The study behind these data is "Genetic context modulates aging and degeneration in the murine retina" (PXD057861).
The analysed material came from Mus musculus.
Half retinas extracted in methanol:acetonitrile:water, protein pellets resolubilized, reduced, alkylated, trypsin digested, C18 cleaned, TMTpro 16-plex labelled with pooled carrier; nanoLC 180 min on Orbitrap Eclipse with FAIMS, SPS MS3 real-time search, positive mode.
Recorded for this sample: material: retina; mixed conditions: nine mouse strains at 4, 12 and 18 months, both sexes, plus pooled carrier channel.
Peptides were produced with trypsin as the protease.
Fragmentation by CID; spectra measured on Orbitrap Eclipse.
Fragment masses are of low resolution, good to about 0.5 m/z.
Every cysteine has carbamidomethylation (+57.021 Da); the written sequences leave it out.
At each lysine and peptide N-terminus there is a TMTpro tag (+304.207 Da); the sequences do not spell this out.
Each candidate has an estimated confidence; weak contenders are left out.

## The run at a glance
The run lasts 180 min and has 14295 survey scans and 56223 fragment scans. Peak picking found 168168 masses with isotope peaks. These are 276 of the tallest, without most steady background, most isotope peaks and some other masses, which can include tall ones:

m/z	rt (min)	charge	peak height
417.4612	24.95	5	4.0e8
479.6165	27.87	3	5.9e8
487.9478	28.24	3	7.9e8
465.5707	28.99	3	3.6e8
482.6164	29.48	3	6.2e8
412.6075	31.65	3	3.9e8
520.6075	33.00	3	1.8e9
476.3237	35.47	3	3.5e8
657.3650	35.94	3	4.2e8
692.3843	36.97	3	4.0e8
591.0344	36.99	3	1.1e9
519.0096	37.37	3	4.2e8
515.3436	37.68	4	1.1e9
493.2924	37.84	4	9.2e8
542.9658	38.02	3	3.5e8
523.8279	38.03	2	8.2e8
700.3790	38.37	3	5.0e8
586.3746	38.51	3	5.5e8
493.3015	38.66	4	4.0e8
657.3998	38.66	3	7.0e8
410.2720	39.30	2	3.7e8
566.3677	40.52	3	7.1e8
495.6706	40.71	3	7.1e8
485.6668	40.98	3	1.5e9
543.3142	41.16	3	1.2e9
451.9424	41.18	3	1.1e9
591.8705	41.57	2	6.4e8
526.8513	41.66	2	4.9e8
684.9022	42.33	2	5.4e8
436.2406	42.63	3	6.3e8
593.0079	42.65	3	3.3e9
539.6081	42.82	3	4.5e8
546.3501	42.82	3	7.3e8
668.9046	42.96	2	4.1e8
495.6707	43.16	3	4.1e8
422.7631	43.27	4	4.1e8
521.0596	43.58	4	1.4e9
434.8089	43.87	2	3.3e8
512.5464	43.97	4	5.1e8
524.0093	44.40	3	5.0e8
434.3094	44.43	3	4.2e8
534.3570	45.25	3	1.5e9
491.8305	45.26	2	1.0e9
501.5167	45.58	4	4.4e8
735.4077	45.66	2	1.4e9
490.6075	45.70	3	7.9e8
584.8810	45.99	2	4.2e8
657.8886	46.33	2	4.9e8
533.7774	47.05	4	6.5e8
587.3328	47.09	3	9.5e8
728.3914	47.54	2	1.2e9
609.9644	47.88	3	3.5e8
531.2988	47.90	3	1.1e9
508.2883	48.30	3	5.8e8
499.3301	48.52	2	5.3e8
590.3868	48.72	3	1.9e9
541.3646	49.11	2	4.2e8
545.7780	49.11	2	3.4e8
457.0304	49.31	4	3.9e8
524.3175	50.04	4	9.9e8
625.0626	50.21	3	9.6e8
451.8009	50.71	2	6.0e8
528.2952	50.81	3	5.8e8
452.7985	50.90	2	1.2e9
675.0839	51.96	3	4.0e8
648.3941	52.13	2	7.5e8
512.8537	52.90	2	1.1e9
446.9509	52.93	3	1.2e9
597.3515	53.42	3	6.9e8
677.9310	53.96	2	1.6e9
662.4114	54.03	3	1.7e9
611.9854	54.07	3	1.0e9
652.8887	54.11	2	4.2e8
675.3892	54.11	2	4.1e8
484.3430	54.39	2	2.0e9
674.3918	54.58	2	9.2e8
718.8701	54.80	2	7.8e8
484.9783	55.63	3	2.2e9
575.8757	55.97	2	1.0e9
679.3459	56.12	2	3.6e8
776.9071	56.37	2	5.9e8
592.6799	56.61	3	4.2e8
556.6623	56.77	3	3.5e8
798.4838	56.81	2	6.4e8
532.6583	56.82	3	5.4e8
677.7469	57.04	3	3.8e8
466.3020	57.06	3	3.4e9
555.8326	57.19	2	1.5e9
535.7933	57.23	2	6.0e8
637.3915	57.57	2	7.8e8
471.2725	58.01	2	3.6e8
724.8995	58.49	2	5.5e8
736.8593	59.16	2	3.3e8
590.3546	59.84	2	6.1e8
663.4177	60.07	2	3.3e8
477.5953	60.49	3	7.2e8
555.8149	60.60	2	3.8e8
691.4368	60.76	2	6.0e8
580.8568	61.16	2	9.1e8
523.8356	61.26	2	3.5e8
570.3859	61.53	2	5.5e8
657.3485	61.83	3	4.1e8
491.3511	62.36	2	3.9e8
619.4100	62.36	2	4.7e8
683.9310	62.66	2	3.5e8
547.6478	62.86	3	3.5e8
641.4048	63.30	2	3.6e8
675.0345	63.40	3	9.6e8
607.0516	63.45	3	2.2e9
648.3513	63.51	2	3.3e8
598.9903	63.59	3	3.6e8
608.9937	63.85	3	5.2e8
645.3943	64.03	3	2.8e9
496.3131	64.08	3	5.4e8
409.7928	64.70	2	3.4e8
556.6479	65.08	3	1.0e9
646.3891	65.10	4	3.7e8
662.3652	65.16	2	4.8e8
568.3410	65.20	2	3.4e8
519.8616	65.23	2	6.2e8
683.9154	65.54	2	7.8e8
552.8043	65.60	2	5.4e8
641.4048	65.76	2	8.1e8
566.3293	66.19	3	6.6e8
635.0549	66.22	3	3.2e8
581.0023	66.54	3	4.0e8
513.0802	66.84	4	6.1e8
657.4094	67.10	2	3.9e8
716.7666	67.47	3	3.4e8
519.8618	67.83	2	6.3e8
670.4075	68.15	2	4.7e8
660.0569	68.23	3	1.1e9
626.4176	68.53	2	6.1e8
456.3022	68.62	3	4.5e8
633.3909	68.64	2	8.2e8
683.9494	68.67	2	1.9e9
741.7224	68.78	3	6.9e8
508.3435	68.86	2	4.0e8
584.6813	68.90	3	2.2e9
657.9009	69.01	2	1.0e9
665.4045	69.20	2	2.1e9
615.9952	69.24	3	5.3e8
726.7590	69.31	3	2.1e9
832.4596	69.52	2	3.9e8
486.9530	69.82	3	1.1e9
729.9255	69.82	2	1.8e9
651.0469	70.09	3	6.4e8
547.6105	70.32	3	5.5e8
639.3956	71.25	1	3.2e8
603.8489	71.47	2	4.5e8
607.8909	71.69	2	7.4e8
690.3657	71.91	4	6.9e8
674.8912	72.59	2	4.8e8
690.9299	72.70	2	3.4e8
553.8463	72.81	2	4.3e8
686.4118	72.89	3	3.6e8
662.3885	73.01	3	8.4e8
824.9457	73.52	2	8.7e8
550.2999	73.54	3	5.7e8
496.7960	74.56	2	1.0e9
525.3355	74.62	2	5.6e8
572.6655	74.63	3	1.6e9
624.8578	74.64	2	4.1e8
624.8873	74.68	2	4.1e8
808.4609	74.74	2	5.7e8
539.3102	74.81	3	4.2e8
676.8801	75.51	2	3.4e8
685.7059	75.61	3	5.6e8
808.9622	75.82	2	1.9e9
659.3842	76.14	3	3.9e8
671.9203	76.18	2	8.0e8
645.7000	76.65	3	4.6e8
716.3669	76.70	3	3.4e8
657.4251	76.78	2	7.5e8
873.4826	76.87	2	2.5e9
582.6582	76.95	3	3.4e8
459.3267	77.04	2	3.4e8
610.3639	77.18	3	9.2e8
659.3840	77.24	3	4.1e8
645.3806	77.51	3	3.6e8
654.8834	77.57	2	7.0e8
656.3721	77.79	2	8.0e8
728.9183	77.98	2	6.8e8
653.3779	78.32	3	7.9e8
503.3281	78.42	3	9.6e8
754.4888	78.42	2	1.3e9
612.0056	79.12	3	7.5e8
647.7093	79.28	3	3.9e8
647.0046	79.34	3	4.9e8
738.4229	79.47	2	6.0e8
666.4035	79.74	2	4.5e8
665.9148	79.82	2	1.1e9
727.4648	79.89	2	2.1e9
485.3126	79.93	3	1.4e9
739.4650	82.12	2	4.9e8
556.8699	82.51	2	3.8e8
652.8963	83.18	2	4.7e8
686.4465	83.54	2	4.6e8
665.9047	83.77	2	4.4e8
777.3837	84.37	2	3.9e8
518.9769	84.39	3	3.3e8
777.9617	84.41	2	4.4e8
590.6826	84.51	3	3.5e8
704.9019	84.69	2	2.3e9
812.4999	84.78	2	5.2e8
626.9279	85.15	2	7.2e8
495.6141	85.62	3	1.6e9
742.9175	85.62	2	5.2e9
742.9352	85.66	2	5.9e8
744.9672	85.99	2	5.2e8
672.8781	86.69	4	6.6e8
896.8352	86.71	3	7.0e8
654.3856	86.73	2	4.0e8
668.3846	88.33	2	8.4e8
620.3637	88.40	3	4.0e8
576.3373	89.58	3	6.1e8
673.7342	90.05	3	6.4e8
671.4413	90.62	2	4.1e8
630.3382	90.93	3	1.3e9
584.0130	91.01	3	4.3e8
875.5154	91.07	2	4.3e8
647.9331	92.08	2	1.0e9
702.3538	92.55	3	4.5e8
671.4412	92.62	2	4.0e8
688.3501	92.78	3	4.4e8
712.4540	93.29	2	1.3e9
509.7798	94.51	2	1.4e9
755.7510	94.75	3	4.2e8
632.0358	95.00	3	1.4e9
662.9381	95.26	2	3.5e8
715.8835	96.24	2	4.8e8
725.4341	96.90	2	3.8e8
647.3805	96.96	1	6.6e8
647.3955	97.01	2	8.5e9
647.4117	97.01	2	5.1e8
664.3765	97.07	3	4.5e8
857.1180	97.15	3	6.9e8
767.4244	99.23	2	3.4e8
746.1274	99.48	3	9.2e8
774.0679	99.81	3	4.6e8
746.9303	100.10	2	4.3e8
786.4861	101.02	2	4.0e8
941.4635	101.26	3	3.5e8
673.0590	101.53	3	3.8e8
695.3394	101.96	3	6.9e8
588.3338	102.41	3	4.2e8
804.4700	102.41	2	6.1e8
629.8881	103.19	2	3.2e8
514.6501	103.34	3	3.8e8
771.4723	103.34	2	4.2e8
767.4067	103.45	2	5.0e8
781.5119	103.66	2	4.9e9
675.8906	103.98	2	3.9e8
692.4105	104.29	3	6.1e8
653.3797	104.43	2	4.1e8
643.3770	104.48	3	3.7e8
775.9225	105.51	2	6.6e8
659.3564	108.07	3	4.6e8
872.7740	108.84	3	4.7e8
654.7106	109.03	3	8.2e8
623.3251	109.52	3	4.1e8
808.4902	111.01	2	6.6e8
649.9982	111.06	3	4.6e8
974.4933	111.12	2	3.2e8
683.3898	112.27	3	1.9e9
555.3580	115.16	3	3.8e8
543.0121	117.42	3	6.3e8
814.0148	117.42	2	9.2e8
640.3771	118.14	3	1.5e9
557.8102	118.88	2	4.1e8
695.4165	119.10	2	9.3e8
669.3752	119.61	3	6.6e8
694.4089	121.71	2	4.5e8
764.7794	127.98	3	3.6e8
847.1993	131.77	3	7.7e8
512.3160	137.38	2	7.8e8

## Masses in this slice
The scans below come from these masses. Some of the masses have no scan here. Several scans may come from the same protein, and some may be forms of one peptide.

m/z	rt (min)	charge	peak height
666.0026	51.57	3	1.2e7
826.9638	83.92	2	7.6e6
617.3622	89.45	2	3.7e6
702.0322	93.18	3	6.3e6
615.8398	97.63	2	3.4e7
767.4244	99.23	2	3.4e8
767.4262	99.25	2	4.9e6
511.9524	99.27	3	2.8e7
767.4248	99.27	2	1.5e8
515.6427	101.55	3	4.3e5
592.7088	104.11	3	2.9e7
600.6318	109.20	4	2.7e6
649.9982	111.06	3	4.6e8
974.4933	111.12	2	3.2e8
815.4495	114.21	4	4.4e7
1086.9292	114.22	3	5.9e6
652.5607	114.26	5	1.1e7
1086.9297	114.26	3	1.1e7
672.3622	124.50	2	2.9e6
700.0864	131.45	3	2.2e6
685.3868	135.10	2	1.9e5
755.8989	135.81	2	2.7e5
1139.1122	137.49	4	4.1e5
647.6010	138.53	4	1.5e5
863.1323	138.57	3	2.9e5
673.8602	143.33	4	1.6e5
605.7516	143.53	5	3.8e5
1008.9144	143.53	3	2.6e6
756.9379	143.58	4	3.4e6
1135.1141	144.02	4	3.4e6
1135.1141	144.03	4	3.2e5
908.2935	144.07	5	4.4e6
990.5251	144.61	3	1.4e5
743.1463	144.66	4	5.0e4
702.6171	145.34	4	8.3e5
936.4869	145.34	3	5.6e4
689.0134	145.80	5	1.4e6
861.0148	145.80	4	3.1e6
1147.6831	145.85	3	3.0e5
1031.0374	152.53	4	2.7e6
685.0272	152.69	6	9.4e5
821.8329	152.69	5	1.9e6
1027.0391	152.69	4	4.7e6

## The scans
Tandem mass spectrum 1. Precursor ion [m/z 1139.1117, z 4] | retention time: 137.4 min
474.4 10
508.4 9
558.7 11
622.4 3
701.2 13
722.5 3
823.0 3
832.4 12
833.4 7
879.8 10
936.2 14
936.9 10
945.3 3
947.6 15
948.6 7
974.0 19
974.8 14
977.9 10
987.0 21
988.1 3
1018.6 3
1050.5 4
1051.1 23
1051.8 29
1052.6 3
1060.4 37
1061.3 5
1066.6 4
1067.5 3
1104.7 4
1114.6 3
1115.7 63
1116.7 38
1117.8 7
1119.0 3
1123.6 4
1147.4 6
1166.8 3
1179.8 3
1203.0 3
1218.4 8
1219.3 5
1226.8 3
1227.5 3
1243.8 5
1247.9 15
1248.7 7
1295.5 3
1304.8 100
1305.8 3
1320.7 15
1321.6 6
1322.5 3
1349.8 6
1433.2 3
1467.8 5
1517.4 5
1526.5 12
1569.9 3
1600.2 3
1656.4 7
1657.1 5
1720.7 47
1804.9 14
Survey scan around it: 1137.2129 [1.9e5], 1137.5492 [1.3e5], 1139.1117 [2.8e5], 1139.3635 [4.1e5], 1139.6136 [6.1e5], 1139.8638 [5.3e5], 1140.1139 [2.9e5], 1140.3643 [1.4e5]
Best hit: KLGDNTYPFLLTFPDYLPCSVM[+15.9949]LQPAPQDVGK, probability 0.90
From: S-arrestin (Sag, P20443)
Fragment ions: 1115.7 -> y8 | 1116.7 -> y8 iso1 | 1060.4 -> b13(2+) | 1051.1 -> b13-18(2+) | 987.0 -> b12(2+) | 974.0 -> y15(2+) | 947.6 -> y6 | 1247.9 -> b16(2+) | 936.2 -> b11(2+) | 701.2 -> b7(2+) | 558.7 -> y8(2+) | 474.4 -> y6(2+) | 879.8 -> b10(2+) or a3 | 508.4 -> y2 | 1218.4 -> y19(2+) | 948.6 -> y6 iso1 | 1243.8 -> y9 | 622.4 -> y9(2+) | 1226.8 -> y9-17 | 1018.6 -> y7 | 722.5 -> y4

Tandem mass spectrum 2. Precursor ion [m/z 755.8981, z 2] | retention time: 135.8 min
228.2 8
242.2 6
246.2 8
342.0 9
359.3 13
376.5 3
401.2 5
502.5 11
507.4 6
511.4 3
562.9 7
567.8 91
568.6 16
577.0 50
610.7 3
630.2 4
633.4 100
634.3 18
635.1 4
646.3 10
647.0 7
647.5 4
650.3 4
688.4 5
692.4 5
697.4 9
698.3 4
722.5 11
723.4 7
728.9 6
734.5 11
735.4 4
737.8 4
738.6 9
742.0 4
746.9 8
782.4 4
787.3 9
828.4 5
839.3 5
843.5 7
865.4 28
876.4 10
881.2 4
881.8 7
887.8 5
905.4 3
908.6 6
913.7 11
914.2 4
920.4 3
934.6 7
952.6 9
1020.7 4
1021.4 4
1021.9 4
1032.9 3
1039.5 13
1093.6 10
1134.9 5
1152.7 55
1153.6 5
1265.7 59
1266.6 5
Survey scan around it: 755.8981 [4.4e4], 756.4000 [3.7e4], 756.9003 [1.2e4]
Best hit: none found

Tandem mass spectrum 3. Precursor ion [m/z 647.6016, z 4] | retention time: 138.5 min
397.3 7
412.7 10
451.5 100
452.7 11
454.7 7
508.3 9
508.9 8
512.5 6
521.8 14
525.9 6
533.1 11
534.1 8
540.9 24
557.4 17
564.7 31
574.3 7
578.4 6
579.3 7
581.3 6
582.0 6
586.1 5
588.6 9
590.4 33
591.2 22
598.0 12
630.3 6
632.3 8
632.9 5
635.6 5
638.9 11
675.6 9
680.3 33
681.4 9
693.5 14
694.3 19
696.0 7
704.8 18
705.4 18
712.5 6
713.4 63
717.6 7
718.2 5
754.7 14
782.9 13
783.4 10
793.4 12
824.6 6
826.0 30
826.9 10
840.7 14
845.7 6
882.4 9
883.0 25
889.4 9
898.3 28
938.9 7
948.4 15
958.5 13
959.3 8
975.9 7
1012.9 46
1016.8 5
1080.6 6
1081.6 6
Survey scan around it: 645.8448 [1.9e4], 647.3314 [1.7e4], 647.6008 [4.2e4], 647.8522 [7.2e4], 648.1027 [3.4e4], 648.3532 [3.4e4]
Best hit: DIFLDDGVDEQVLMELK, probability 0.99
From: Transcription initiation factor IIA subunit 1 (Gtf2a1, Q99PM3)
Fragment ions: 451.5 -> y1 | 1012.9 -> b15(2+) | 680.3 -> b3 | 590.4 -> b8(2+) | 564.7 -> y2 | 826.0 -> b12(2+) | 898.3 -> y13(2+) | 705.4 -> y9(2+) | 948.4 -> b14(2+) | 693.5 -> y3 | 840.7 -> y12(2+) | 754.7 -> y10(2+) | 782.9 -> y11(2+) | 793.4 -> b4 | 412.7 -> y4(2+) | 882.4 -> b13(2+) | 681.4 -> b3 iso1 | 824.6 -> y4 | 712.5 -> b10(2+) | 1080.6 -> b7

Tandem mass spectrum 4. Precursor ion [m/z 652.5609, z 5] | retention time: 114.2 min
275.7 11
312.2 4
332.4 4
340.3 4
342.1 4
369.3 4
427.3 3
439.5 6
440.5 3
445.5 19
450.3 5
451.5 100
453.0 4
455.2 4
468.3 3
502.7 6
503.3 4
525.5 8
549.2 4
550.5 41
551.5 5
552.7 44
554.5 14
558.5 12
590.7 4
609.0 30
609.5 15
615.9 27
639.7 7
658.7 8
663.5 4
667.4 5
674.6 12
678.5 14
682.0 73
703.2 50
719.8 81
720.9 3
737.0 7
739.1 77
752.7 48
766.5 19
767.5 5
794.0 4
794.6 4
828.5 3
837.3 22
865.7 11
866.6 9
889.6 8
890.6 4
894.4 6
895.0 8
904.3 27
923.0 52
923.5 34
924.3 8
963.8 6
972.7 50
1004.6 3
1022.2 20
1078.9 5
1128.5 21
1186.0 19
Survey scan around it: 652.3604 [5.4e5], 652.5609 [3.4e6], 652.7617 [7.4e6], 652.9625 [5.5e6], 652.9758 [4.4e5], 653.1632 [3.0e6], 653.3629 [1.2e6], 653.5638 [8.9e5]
Best hit: DYVDHVSQVEPVDGVVLVDPELVK, probability 0.99
From: S-arrestin (Sag, P20443)
Fragment ions: 451.5 -> y1 | 739.1 -> b10(2+) | 923.0 -> b14(2+) | 972.7 -> b15(2+) | 552.7 -> y7(2+) | 550.5 -> y2 | 609.0 -> y8(2+) | 837.3 -> b12(2+) | 1128.5 -> b18(2+) | 1022.2 -> b16(2+) | 1186.0 -> b19(2+) | 445.5 -> y5(2+) | 674.6 -> b9(2+) | 275.7 -> y2(2+) | 658.7 -> y9(2+) | 889.6 -> y5 | 1078.9 -> b17(2+) | 551.5 -> y2 iso1 | 663.5 -> y3 | 890.6 -> y5 iso1 | 332.4 -> y3(2+) | 1004.6 -> y6

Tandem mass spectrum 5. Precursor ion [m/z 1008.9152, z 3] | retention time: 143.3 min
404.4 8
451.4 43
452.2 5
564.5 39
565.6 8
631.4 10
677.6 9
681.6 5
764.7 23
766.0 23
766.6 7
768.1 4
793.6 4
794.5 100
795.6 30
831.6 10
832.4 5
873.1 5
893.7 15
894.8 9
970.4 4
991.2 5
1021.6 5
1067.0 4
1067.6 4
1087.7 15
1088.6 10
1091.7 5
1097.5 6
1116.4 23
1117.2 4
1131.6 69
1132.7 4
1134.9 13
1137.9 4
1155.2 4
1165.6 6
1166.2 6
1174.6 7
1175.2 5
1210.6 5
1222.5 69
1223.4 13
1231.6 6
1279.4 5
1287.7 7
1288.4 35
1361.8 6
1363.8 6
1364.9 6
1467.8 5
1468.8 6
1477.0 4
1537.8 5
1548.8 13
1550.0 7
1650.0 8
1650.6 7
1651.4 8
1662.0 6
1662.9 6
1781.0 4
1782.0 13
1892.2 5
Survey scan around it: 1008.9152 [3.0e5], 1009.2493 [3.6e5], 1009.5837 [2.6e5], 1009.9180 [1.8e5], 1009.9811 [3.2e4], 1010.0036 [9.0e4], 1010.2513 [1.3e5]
Best hit: VQVYPPVGAM[+15.9949]SVLTQLQESLLK, probability 0.99
From: S-arrestin (Sag, P20443)
Fragment ions: 794.5 -> b4 | 1222.5 -> b20-18(2+) | 1131.6 -> b18(2+) | 451.4 -> y1 | 564.5 -> y2 | 795.6 -> b4 iso1 | 766.0 -> b12-18(2+) | 764.7 -> y4 | 1116.4 -> y18(2+) | 893.7 -> y5 | 1087.7 -> b7 | 1134.9 -> y7 | 1548.8 -> b12 | 1088.6 -> b7 iso1 | 831.6 -> b13(2+) | 894.8 -> y5 iso1 | 677.6 -> y3 | 565.6 -> y2 iso1 | 404.4 -> b1 | 1550.0 -> b12 iso1 | 1364.9 -> y9 iso1 | 1662.0 -> b13 | 1363.8 -> y9 | 1662.9 -> b13 iso1 | 873.1 -> b14-18(2+) | 1477.0 -> y10 | 1067.6 -> y17(2+)

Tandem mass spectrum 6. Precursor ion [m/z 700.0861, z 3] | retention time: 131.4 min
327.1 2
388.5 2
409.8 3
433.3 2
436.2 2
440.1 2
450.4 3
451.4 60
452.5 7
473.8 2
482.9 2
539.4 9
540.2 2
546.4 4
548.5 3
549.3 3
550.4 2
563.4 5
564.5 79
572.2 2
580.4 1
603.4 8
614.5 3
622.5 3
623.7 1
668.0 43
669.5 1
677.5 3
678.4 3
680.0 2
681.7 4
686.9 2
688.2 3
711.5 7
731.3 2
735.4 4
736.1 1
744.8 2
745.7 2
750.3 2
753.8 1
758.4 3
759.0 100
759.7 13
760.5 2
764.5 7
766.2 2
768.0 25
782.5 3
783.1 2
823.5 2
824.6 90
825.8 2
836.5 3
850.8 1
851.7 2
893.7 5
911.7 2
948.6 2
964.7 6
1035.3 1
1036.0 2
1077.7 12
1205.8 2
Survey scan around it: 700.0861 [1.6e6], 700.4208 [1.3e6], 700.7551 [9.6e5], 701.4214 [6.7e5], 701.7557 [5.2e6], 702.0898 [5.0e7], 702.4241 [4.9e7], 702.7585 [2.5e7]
Compared with scan 5, the neutral mass is about 926.49 Da lighter. The peaks in common include that scan's y1, y2, y3, y4 and y5. Moved by the same mass, divided by the ion's charge: scan 5's b12 to 622.5 (b3 here), b13 to 735.4 (b4 here), b18(2+) to 668.0 (b9(2+) here).
Best hit: MSVLTQLQESLLK, probability 0.99
From: S-arrestin (Sag, P20443)
Fragment ions: 759.0 -> b11-18(2+) | 824.6 -> b12(2+) | 564.5 -> y2 | 451.4 -> y1 | 668.0 -> b9(2+) | 768.0 -> b11(2+) | 1077.7 -> b7 | 539.4 -> b7(2+) | 603.4 -> b8(2+) | 711.5 -> b10(2+) | 764.5 -> y4 | 452.5 -> y1 iso1 | 964.7 -> b6 | 893.7 -> y5 | 546.4 -> y2-18 | 735.4 -> b4 | 622.5 -> b3 | 836.5 -> b5 | 677.5 -> y3 | 482.9 -> b6(2+) | 473.8 -> b6-18(2+)

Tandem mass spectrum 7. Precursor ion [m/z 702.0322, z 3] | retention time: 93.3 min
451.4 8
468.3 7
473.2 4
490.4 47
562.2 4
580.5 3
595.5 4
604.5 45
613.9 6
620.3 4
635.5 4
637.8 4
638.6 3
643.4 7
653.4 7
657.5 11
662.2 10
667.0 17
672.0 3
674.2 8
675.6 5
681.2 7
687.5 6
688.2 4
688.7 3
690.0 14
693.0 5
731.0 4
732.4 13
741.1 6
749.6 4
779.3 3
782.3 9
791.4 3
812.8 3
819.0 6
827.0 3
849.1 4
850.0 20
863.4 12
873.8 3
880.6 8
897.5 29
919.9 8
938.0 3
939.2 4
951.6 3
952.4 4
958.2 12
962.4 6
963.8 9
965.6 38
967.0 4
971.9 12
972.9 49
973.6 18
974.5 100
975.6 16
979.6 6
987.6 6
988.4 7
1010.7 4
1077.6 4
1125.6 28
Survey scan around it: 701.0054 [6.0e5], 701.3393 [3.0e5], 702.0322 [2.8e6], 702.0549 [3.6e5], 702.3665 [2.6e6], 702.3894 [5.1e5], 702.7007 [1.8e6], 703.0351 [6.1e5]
Best hit: YGQEDIDVMGLTFRR, probability 0.99
From: S-arrestin (Sag, P20443)
Fragment ions: 490.4 -> y8(2+) | 604.5 -> y10(2+) | 965.6 -> b14(2+) | 897.5 -> b5 | 1125.6 -> b7 | 732.4 -> y6-17 | 662.2 -> y11(2+) | 880.6 -> y7 | 468.3 -> b1 | 653.4 -> b3 | 819.0 -> y14(2+) | 979.6 -> y8 | 749.6 -> y6

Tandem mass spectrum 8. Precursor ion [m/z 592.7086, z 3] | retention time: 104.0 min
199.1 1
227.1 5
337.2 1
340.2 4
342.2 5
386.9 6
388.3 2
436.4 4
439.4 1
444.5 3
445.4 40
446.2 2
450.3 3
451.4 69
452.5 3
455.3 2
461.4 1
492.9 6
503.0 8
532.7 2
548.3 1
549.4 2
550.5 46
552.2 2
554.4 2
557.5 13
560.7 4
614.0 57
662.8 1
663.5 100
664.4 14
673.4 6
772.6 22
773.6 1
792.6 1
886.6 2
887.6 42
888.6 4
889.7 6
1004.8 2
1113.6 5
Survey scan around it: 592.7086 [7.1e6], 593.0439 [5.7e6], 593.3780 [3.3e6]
Relative to scan 4, this peptide measures about 1482.66 Da lighter. The peaks in common include scan 4's y1, y2, y5 and y5(2+). Moved by the same mass, divided by the ion's charge: that scan's b18(2+) to 386.9 (b5(2+) here), b19(2+) to 444.5 (b6(2+) here).
Best hit: GVVLVDPELVK, probability 0.99
From: S-arrestin (Sag, P20443)
Fragment ions: 663.5 -> y3 or b10(2+) | 451.4 -> y1 | 614.0 -> b9(2+) | 550.5 -> y2 | 887.6 -> b6 | 445.4 -> y5(2+) | 772.6 -> b5 | 557.5 -> b8(2+) | 503.0 -> y6(2+) | 386.9 -> b5(2+) | 889.7 -> y5 | 492.9 -> b7(2+) | 673.4 -> b4 | 1113.6 -> b8 | 436.4 -> y5-18(2+) | 888.6 -> b6 iso1 | 560.7 -> b3 | 452.5 -> y1 iso1 | 444.5 -> b6(2+) | 773.6 -> b5 iso1

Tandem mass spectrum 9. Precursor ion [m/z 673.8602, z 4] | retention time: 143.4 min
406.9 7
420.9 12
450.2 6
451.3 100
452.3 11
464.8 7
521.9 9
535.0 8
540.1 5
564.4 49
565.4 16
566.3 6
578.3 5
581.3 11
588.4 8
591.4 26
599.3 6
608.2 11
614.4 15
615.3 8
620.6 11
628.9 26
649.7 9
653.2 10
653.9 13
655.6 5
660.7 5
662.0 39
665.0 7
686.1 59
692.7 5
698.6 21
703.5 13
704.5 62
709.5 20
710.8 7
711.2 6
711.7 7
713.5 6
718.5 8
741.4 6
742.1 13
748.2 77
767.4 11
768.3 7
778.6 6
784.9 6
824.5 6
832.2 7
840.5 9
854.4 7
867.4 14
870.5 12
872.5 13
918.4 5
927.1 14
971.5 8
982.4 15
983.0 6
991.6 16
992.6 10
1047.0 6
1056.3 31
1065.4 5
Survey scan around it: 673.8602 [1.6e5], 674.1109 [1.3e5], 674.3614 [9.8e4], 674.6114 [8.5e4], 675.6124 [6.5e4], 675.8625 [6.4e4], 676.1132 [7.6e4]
Best hit: LYQMSDSQLYEAFTFLK, probability 0.99
From: Dihydropyrimidinase-related protein 1 (Crmp1, P97427)
Fragment ions: 451.3 -> y1 | 686.1 -> b9(2+) | 564.4 -> y2 | 662.0 -> y8(2+) | 1056.3 -> b15-18(2+) or y15(2+) | 709.5 -> b3 | 565.4 -> y2 iso1 | 991.6 -> b14(2+) | 982.4 -> b14-18(2+) | 867.4 -> b12(2+) | 927.1 -> y13(2+) | 767.4 -> b10(2+) | 581.3 -> b2 | 452.3 -> y1 iso1 | 840.5 -> b4 | 718.5 -> y9(2+)

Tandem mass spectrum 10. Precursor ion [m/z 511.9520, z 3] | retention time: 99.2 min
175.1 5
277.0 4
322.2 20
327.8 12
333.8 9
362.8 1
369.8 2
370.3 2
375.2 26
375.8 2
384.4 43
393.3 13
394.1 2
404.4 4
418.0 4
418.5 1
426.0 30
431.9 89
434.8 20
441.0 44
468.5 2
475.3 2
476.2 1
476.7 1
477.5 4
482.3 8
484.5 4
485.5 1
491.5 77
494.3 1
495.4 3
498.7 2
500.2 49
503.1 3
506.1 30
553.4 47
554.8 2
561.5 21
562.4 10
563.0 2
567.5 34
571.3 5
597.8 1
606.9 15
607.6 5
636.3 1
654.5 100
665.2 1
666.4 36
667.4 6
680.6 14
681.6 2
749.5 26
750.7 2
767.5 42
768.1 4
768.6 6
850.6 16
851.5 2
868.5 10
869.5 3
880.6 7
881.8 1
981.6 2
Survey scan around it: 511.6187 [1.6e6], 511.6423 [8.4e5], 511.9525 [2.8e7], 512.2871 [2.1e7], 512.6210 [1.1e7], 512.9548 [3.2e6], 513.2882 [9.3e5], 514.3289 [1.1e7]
Best hit: VYVTLTCAFR, probability 0.99
From: S-arrestin (Sag, P20443) (or a close relative)
Fragment ions: 654.5 -> y5 | 431.9 -> b5-18(2+) | 491.5 -> b6(2+) | 553.4 -> y4 | 441.0 -> b5(2+) | 384.4 -> y6(2+) | 767.5 -> y6 | 666.4 -> b3 | 567.5 -> b2 | 506.1 -> precursor-18(3+) | 426.0 -> y7-18(2+) | 749.5 -> b4-18 | 375.2 -> y3-18 or y6-18(2+) | 434.8 -> y7(2+) | 322.2 -> y2 | 606.9 -> b8(2+) | 680.6 -> b9(2+) | 393.3 -> y3 | 327.8 -> y5(2+) | 868.5 -> y7 | 333.8 -> b3(2+) | 482.3 -> b6-18(2+) | 880.6 -> b5 | 667.4 -> b3 iso1 | 571.3 -> b7(2+) | 175.1 -> y1 | 484.5 -> y8(2+) | 404.4 -> b1 | 869.5 -> y7 iso1 | 475.3 -> y8-18(2+) | 394.1 -> y3 iso1

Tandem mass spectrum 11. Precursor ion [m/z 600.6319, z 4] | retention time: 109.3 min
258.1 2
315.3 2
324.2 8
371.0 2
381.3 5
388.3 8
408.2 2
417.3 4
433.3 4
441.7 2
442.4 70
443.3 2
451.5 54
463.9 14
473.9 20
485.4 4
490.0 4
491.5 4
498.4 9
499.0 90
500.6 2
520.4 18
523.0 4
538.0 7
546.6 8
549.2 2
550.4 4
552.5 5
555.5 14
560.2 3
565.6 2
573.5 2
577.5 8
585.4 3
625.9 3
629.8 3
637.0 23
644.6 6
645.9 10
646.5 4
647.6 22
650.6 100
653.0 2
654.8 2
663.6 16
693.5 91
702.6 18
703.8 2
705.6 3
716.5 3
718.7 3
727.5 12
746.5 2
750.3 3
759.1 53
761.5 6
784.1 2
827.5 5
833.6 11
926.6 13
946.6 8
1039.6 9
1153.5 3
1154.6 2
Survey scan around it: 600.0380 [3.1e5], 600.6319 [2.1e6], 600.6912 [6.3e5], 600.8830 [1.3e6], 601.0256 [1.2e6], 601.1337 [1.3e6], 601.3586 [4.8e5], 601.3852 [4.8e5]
Best hit: SVLTQLQESLLKK, probability 0.99
From: S-arrestin (Sag, P20443)
Fragment ions: 693.5 -> b10-18(2+) | 499.0 -> y3(2+) | 442.4 -> y2(2+) | 451.5 -> y1 | 759.1 -> b11(2+) | 637.0 -> b9-18(2+) | 473.9 -> b6(2+) | 702.6 -> b10(2+) | 663.6 -> y6(2+) | 555.5 -> y4(2+) | 727.5 -> y7(2+) | 833.6 -> b5 | 645.9 -> b9(2+) | 946.6 -> b6 | 538.0 -> b7(2+) | 491.5 -> b2 | 705.6 -> b4 | 784.1 -> y8(2+)

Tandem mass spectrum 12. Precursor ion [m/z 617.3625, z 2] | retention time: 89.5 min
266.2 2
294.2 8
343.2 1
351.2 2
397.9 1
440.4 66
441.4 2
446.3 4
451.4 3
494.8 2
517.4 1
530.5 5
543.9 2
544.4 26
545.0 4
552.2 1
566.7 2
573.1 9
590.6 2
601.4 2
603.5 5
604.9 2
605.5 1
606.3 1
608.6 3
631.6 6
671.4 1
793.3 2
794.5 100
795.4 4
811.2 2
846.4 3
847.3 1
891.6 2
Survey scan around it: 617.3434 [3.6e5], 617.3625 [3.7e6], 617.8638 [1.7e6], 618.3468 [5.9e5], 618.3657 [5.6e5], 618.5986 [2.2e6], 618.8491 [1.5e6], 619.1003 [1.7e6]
Best hit: VQVYPPVGA, probability 0.75 / other, probability 0.25
From: S-arrestin (Sag, P20443), if the peptide is right
Fragment ions: 794.5 -> b4 | 440.4 -> y5 | 631.6 -> b3 | 795.4 -> b4 iso1 | 608.6 -> precursor-18(2+) | 891.6 -> b5 | 441.4 -> y5 iso1

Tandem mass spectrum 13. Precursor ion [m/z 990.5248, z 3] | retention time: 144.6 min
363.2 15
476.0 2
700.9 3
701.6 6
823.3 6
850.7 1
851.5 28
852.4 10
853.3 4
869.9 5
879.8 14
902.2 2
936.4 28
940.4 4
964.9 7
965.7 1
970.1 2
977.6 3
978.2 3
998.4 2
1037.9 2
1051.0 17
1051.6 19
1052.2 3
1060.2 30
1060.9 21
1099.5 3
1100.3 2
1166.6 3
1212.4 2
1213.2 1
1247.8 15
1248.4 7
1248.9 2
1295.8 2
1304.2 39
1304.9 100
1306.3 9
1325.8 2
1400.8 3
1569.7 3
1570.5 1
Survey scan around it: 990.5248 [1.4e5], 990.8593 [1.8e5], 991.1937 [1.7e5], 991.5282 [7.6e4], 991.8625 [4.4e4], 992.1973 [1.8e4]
Relative to scan 1, the neutral mass is about 1583.87 Da lighter. Shared peaks include scan 1's b7(2+), b11(2+), b13(2+) and b16(2+).
Best hit: KLGDNTYPFLLTFPDYLPCS, probability 0.99
From: S-arrestin (Sag, P20443)
Fragment ions: 1304.2 -> b17(2+) | 1060.2 -> b13(2+) | 936.4 -> b11(2+) | 851.5 -> y7 | 1051.0 -> b13-18(2+) | 363.2 -> y3 | 1247.8 -> b16(2+) | 879.8 -> b10(2+) or a3 | 852.4 -> y7 iso1 | 823.3 -> b9(2+) | 977.6 -> b12-18(2+) | 1569.7 -> y13 | 1099.5 -> y9 | 700.9 -> b7(2+) | 1166.6 -> b15(2+) | 1400.8 -> b7 | 1212.4 -> y10 | 998.4 -> y8 | 1325.8 -> y11 | 1100.3 -> y9 iso1 | 850.7 -> b2 | 1570.5 -> y13 iso1

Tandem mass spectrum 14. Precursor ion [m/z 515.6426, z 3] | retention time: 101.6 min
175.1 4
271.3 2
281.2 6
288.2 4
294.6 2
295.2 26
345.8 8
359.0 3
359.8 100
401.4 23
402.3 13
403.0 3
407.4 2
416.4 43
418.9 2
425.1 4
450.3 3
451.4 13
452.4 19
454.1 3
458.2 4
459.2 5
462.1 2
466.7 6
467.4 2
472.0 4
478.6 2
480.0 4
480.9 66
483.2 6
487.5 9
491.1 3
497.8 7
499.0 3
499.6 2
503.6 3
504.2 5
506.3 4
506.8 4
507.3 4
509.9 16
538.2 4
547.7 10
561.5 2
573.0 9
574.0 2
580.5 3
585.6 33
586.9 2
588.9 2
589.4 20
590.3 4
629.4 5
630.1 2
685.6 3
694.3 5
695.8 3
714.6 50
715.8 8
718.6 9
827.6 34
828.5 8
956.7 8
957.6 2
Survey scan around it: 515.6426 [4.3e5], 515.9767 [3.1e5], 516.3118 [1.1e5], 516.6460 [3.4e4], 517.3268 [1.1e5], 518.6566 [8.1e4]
Best hit: FHELEAIILR, probability 0.99
From: CXXC-type zinc finger protein 1 (Cxxc1, Q9CWW7)
Fragment ions: 359.8 -> b3(2+) | 480.9 -> b5(2+) | 714.6 -> y6 | 416.4 -> b4(2+) | 827.6 -> y7 | 585.6 -> y5 | 295.2 -> b2(2+) | 401.4 -> y3 | 589.4 -> b2 | 452.4 -> b1 | 509.9 -> precursor-18(3+) | 547.7 -> y9(2+) | 573.0 -> b7(2+) | 718.6 -> b3 | 715.8 -> y6 iso1 | 828.5 -> y7 iso1 | 956.7 -> y8 | 629.4 -> b8(2+) | 590.3 -> b2 iso1 | 175.1 -> y1 | 561.5 -> a2 | 957.6 -> y8 iso1

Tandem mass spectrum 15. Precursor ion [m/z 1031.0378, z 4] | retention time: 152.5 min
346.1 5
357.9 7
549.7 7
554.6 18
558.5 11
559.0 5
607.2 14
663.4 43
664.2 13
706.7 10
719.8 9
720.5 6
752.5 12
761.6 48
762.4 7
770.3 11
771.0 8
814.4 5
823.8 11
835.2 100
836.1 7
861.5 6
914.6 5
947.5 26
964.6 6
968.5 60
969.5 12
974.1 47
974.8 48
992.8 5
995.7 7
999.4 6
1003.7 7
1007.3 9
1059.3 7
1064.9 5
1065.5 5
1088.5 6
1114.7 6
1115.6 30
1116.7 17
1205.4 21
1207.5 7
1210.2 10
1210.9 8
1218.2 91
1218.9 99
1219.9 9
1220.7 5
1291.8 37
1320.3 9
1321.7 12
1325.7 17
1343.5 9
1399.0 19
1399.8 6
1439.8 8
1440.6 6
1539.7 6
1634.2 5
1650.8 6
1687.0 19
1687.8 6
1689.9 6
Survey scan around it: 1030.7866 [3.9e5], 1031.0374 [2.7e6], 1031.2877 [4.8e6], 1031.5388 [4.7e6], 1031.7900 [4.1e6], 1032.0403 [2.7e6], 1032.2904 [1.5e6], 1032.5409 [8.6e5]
Relative to scan 1, this peptide measures about 432.30 Da lighter. Recurring here: that scan's y6, y8, y8(2+), y15(2+) and y19(2+). Moved by the same mass, divided by the ion's charge: scan 1's b12(2+) to 770.3 (b11(2+) here).
Best hit: LGDNTYPFLLTFPDYLPCSVM[+15.9949]LQPAPQDVGK, probability 0.90
From: S-arrestin (Sag, P20443)
Fragment ions: 1218.2 -> y19(2+) | 968.5 -> b6 | 974.1 -> y15(2+) | 663.4 -> b9(2+) | 1291.8 -> y20(2+) | 1115.6 -> y8 | 947.5 -> y6 | 1399.0 -> y22(2+) | 1687.0 -> b12 | 1116.7 -> y8 iso1 | 1325.7 -> b9 | 752.5 -> y11(2+) | 969.5 -> b6 iso1 | 558.5 -> y8(2+) | 770.3 -> b11(2+) | 1439.8 -> b22(2+) | 1689.9 -> y13 | 1687.8 -> b12 iso1 | 1539.7 -> b11 | 1065.5 -> b7

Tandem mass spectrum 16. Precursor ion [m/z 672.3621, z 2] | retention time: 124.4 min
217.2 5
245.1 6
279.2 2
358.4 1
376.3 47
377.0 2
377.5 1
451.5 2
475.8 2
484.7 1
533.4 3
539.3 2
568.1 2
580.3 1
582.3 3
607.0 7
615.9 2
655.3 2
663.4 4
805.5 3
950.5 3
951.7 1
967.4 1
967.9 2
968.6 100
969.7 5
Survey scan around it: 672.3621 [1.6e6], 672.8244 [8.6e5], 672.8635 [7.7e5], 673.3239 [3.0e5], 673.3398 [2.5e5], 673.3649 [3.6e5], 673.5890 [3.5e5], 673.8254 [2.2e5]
Best hit: LGDNTYPFL, probability 0.85 / other, probability 0.15
From: S-arrestin (Sag, P20443)
Fragment ions: 968.6 -> b6 | 376.3 -> y3 | 969.7 -> b6 iso1 | 663.4 -> precursor-18(2+) | 805.5 -> b5 | 950.5 -> b6-18 | 279.2 -> y2

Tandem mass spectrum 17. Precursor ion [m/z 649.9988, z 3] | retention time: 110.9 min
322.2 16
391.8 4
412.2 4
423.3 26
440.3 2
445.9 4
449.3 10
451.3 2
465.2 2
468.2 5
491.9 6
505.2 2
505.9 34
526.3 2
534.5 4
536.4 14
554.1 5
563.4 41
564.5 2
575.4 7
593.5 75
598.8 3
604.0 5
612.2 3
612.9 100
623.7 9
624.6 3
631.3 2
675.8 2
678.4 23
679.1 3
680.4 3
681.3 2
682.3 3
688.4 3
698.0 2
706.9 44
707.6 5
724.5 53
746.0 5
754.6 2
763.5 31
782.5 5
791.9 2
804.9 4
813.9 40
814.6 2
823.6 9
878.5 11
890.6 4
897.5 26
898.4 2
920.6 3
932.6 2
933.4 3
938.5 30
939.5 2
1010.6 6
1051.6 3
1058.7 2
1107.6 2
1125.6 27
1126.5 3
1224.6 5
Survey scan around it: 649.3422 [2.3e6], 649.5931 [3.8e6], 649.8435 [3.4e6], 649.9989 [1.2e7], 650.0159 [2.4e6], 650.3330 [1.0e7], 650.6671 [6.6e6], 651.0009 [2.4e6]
Compared with scan 7, this peptide measures about 156.10 Da lighter. The peaks in common include that scan's b1, b5 and b7. Shifted by that mass, divided by the ion's charge: scan 7's y6 to 593.5 (y5 here), y7 to 724.5 (y6 here), y8 to 823.6 (y7 here), y8(2+) to 412.2 (y7(2+) here).
Best hit: YGQEDIDVMGLTFR, probability 0.99
From: S-arrestin (Sag, P20443)
Fragment ions: 612.9 -> b8(2+) | 593.5 -> y5 | 724.5 -> y6 | 706.9 -> b10(2+) | 563.4 -> b7(2+) | 813.9 -> b12(2+) | 505.9 -> b6(2+) | 763.5 -> b11(2+) | 938.5 -> y8 | 1125.6 -> b7 | 897.5 -> b5 | 423.3 -> y3 | 678.4 -> b9(2+) | 322.2 -> y2 | 536.4 -> y4 | 878.5 -> b13-18(2+) | 449.3 -> b5(2+) | 823.6 -> y7 | 1010.6 -> b6 | 782.5 -> b4 | 1224.6 -> b8 | 604.0 -> b8-18(2+) | 468.2 -> b1 | 412.2 -> y7(2+) | 920.6 -> y8-18 | 1051.6 -> y9 | 1126.5 -> b7 iso1 | 698.0 -> b10-18(2+) | 939.5 -> y8 iso1 | 898.4 -> b5 iso1

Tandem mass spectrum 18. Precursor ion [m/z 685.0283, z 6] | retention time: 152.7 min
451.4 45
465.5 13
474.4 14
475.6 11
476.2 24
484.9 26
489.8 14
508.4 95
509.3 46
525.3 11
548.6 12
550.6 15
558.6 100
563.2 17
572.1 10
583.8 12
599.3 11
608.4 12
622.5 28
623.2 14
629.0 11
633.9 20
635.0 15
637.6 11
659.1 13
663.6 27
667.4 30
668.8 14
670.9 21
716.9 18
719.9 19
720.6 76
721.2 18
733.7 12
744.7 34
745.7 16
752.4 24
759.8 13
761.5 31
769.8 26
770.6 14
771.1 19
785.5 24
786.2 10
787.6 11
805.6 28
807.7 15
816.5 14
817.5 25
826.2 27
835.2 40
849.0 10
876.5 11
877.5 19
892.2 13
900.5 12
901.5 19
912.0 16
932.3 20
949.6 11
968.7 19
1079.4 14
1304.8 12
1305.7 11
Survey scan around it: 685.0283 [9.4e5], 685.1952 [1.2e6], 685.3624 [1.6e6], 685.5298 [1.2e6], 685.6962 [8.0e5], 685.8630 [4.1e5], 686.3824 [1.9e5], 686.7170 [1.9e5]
Relative to scan 15, this peptide measures about 16.00 Da lighter. The peaks in common include that scan's b6 and y8(2+). Shifted by that mass, divided by the ion's charge: that scan's y11(2+) to 744.7.
Best hit: LGDNTYPFLLTFPDYLPCSVMLQPAPQDVGK, probability 0.90
From: S-arrestin (Sag, P20443)
Fragment ions: 558.6 -> y8(2+) | 508.4 -> y2 | 451.4 -> y1 | 744.7 -> y11(2+) | 805.6 -> b5 | 968.7 -> b6 | 787.6 -> b5-18

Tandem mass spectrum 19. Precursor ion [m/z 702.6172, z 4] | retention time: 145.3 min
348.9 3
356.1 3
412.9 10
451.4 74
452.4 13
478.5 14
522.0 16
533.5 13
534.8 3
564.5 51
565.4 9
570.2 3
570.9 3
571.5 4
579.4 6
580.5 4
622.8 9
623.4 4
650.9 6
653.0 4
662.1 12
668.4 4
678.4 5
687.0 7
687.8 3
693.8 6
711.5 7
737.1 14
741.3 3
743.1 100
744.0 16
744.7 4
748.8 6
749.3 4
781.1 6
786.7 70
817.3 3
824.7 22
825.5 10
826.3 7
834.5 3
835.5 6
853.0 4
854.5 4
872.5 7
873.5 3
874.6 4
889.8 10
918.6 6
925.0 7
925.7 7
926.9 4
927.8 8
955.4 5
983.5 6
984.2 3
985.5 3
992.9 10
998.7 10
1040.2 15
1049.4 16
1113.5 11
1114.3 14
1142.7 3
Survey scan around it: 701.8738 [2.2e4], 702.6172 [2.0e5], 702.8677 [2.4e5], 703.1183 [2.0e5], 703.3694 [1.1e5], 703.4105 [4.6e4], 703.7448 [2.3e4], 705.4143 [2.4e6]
Relative to scan 9, this peptide measures about 115.03 Da heavier. Shared peaks include that scan's y1, y2 and y8(2+). Moved by the same mass, divided by the ion's charge: scan 9's b3 to 824.7 (b4 here), b9(2+) to 743.1 (b10(2+) here), b14(2+) to 1049.4 (b15(2+) here).
Best hit: DLYQMSDSQLYEAFTFLK, probability 0.99
From: Dihydropyrimidinase-related protein 1 (Crmp1, P97427)
Fragment ions: 743.1 -> b10(2+) | 451.4 -> y1 | 564.5 -> y2 | 824.7 -> b4 | 1049.4 -> b15(2+) | 522.0 -> b6(2+) | 1040.2 -> b15-18(2+) | 478.5 -> b5(2+) | 452.4 -> y1 iso1 | 533.5 -> b2 | 662.1 -> y8(2+) | 889.8 -> b12(2+) | 825.5 -> b4 iso1 | 998.7 -> b14(2+) | 992.9 -> y14(2+) | 412.9 -> b4(2+) | 565.4 -> y2 iso1 | 687.0 -> b9(2+) | 711.5 -> y3 | 1142.7 -> y7-17

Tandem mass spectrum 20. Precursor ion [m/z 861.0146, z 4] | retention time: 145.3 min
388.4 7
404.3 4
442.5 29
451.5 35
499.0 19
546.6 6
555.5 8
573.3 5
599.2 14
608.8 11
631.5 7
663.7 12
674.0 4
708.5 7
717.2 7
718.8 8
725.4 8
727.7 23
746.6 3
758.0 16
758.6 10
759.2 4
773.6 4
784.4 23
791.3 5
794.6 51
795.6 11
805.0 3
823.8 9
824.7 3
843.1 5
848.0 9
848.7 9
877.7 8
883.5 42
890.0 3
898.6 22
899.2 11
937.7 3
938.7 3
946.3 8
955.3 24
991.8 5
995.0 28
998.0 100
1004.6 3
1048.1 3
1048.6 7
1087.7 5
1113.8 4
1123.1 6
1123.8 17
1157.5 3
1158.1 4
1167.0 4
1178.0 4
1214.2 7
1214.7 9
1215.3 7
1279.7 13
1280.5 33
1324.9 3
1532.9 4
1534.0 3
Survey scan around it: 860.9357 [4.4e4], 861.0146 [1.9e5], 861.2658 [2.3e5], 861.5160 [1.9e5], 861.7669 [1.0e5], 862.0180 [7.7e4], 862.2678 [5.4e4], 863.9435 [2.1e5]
Compared with scan 11, this peptide measures about 1041.53 Da heavier. Recurring here: that scan's y1, y2(2+), y3(2+), y4(2+), y6(2+), y7(2+) and y8(2+). Shifted by that mass, divided by the ion's charge: that scan's b2 to 1532.9 (b12 here), b6(2+) to 995.0 (b16(2+) here), b11(2+) to 1279.7 (b21(2+) here).
Best hit: VQVYPPVGAMSVLTQLQESLLKK, probability 0.99
From: S-arrestin (Sag, P20443)
Fragment ions: 794.6 -> b4 | 883.5 -> y2 or y19(3+) | 451.5 -> y1 | 442.5 -> y2(2+) | 995.0 -> b16(2+) | 955.3 -> y11(2+) | 727.7 -> y7(2+) | 784.4 -> y8(2+) | 898.6 -> y10(2+) | 499.0 -> y3(2+) | 758.0 -> b12-18(2+) | 599.2 -> y5(2+) | 1279.7 -> b21(2+) | 663.7 -> y6(2+) | 795.6 -> b4 iso1 | 608.8 -> b9(2+) | 848.0 -> y9(2+) | 823.8 -> b13(2+) | 946.3 -> y11-18(2+) | 555.5 -> y4(2+) | 708.5 -> b11-18(2+) | 631.5 -> b3 | 1087.7 -> b7 | 404.3 -> b1 | 1178.0 -> y16(2+) | 1113.8 -> y14(2+) | 1532.9 -> b12 | 1004.6 -> y12(2+) | 1534.0 -> b12 iso1

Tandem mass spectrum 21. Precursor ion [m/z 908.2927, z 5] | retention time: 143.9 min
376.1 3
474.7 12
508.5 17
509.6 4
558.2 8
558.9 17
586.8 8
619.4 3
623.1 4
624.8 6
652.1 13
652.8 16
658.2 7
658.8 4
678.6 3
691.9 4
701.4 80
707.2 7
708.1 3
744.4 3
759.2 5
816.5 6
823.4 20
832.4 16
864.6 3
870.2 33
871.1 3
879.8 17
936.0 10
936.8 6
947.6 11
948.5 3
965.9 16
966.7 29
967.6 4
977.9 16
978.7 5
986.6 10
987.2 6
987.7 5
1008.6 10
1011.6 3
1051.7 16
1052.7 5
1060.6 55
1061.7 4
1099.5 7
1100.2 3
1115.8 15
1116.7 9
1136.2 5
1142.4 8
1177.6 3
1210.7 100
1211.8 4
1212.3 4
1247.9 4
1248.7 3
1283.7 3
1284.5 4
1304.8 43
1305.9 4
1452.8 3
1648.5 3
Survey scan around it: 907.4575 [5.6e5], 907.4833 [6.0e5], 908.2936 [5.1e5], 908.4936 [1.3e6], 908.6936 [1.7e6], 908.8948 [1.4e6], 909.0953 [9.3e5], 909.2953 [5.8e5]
Against scan 1, the neutral mass is about 15.99 Da lighter. Shared peaks include scan 1's b11(2+), b12(2+), b13(2+), b16(2+), y2, y6, y6(2+) and y8.
Best hit: KLGDNTYPFLLTFPDYLPCSVMLQPAPQDVGK, probability 0.90
From: S-arrestin (Sag, P20443)
Fragment ions: 1060.6 -> b13(2+) | 823.4 -> b9(2+) | 879.8 -> b10(2+) or a3 | 508.5 -> y2 | 977.9 -> b12-18(2+) | 1115.8 -> y8 | 474.7 -> y6(2+) | 947.6 -> y6 | 936.0 -> b11(2+) | 986.6 -> b12(2+) | 1116.7 -> y8 iso1 | 509.6 -> y2 iso1 | 1247.9 -> b16(2+) | 1283.7 -> y20(2+) | 948.5 -> y6 iso1

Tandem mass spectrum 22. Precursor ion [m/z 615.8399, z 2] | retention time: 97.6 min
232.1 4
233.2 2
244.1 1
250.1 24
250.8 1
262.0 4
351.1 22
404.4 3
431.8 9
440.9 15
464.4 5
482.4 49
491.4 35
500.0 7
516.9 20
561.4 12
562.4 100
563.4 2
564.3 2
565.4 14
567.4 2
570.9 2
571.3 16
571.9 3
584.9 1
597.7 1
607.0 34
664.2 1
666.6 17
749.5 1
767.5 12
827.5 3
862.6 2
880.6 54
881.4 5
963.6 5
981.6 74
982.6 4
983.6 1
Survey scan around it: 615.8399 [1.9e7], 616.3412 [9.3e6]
Compared with scan 10, this peptide measures about 303.17 Da lighter. Shared peaks include that scan's b1, b2, b3 and b5. Shifted by that mass: scan 10's y4 to 250.1 (y2 here), y5 to 351.1 (y3 here), y6 to 464.4 (y4 here), y7 to 565.4 (y5 here).
Best hit: VYVTLTCA, probability 0.99
From: S-arrestin (Sag, P20443) (or a close relative)
Fragment ions: 981.6 -> b6 | 880.6 -> b5 | 607.0 -> precursor-18(2+) | 250.1 -> y2 | 351.1 -> y3 | 666.6 -> b3 | 565.4 -> y5 | 767.5 -> b4 | 464.4 -> y4 | 963.6 -> b6-18 | 982.6 -> b6 iso1 | 232.1 -> y2-18 | 827.5 -> y7 | 404.4 -> b1 | 567.4 -> b2 | 862.6 -> b5-18 | 749.5 -> b4-18

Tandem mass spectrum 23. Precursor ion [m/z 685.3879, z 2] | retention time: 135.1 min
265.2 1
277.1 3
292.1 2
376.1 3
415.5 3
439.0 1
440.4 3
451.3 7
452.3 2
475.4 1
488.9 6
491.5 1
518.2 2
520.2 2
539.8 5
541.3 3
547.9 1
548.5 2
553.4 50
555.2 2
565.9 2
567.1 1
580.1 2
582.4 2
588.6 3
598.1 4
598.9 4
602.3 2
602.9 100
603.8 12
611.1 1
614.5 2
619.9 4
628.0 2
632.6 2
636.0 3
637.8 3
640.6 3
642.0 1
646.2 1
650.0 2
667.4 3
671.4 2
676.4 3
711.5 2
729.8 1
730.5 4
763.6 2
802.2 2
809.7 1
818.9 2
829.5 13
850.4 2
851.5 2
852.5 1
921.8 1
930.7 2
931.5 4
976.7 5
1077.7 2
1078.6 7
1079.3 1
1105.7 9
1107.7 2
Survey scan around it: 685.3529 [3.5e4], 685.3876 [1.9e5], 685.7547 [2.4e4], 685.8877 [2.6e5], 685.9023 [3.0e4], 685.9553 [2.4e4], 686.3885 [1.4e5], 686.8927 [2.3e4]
Best hit: SQPIVFEVF, probability 0.75 / other, probability 0.25
From: Kinesin-like protein KIF1A (Kif1a, P33173), if the peptide is right
Fragment ions: 829.5 -> b5 | 1105.7 -> b7 | 976.7 -> b6 | 730.5 -> b4 | 676.4 -> precursor-18(2+) | 541.3 -> y4 | 376.1 -> y3-18 | 1077.7 -> a7

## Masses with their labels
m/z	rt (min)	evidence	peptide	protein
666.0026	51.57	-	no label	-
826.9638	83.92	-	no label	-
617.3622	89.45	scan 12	VQVYPPVGA (uncertain)	Sag, if the peptide is right
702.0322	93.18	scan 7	YGQEDIDVMGLTFRR	Sag
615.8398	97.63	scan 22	VYVTLTCA	Sag (or a close relative)
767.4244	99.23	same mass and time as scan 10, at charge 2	VYVTLTCAFR	Sag (or a close relative)
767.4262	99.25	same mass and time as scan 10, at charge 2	VYVTLTCAFR	Sag (or a close relative)
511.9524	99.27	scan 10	VYVTLTCAFR	Sag (or a close relative)
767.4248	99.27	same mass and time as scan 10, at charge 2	VYVTLTCAFR	Sag (or a close relative)
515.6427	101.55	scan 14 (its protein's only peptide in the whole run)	FHELEAIILR	Cxxc1 (rests on one peptide)
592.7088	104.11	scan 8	GVVLVDPELVK	Sag
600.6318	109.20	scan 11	SVLTQLQESLLKK	Sag
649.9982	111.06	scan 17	YGQEDIDVMGLTFR	Sag
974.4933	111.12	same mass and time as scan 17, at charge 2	YGQEDIDVMGLTFR	Sag
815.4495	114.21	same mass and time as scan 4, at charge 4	DYVDHVSQVEPVDGVVLVDPELVK	Sag
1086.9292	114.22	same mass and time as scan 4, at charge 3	DYVDHVSQVEPVDGVVLVDPELVK	Sag
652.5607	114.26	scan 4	DYVDHVSQVEPVDGVVLVDPELVK	Sag
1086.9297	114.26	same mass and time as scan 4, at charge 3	DYVDHVSQVEPVDGVVLVDPELVK	Sag
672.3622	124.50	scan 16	LGDNTYPFL	Sag
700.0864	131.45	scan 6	MSVLTQLQESLLK	Sag
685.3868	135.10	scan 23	SQPIVFEVF (uncertain)	Kif1a, if the peptide is right
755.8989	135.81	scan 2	no label	-
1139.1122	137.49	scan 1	KLGDNTYPFLLTFPDYLPCSVM[+15.9949]LQPAPQDVGK	Sag
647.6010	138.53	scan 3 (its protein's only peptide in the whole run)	DIFLDDGVDEQVLMELK	Gtf2a1 (rests on one peptide)
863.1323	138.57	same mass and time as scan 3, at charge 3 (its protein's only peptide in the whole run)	DIFLDDGVDEQVLMELK	Gtf2a1 (rests on one peptide)
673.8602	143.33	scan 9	LYQMSDSQLYEAFTFLK	Crmp1
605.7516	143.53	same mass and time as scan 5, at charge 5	VQVYPPVGAM[+15.9949]SVLTQLQESLLK	Sag
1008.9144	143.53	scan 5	VQVYPPVGAM[+15.9949]SVLTQLQESLLK	Sag
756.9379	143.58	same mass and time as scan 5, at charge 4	VQVYPPVGAM[+15.9949]SVLTQLQESLLK	Sag
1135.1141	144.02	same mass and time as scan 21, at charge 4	KLGDNTYPFLLTFPDYLPCSVMLQPAPQDVGK	Sag
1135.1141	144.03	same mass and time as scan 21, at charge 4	KLGDNTYPFLLTFPDYLPCSVMLQPAPQDVGK	Sag
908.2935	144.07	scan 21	KLGDNTYPFLLTFPDYLPCSVMLQPAPQDVGK	Sag
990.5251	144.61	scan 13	KLGDNTYPFLLTFPDYLPCS	Sag
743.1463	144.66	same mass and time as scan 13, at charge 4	KLGDNTYPFLLTFPDYLPCS	Sag
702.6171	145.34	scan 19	DLYQMSDSQLYEAFTFLK	Crmp1
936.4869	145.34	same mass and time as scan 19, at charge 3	DLYQMSDSQLYEAFTFLK	Crmp1
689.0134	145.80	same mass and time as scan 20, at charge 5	VQVYPPVGAMSVLTQLQESLLKK	Sag
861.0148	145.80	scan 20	VQVYPPVGAMSVLTQLQESLLKK	Sag
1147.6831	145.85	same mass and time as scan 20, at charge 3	VQVYPPVGAMSVLTQLQESLLKK	Sag
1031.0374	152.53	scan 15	LGDNTYPFLLTFPDYLPCSVM[+15.9949]LQPAPQDVGK	Sag
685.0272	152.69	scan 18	LGDNTYPFLLTFPDYLPCSVMLQPAPQDVGK	Sag
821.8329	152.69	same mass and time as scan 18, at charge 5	LGDNTYPFLLTFPDYLPCSVMLQPAPQDVGK	Sag
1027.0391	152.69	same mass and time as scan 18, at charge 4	LGDNTYPFLLTFPDYLPCSVMLQPAPQDVGK	Sag

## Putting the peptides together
- Scans 1, 4, 5, 6, 7, 8, 10, 11, 13, 15, 16, 17, 18, 20, 21 and 22: 14 peptides of S-arrestin (Sag, P20443). These scans cover residues 31-54, 58-82 and 89-142 of its 403 residues. 2 of the peptides could also come from a close relative. Scan 12 may belong here too.
- Scans 9 and 19: 2 peptides of Dihydropyrimidinase-related protein 1 (Crmp1, P97427). These scans cover residues 172-189 of its 572 residues.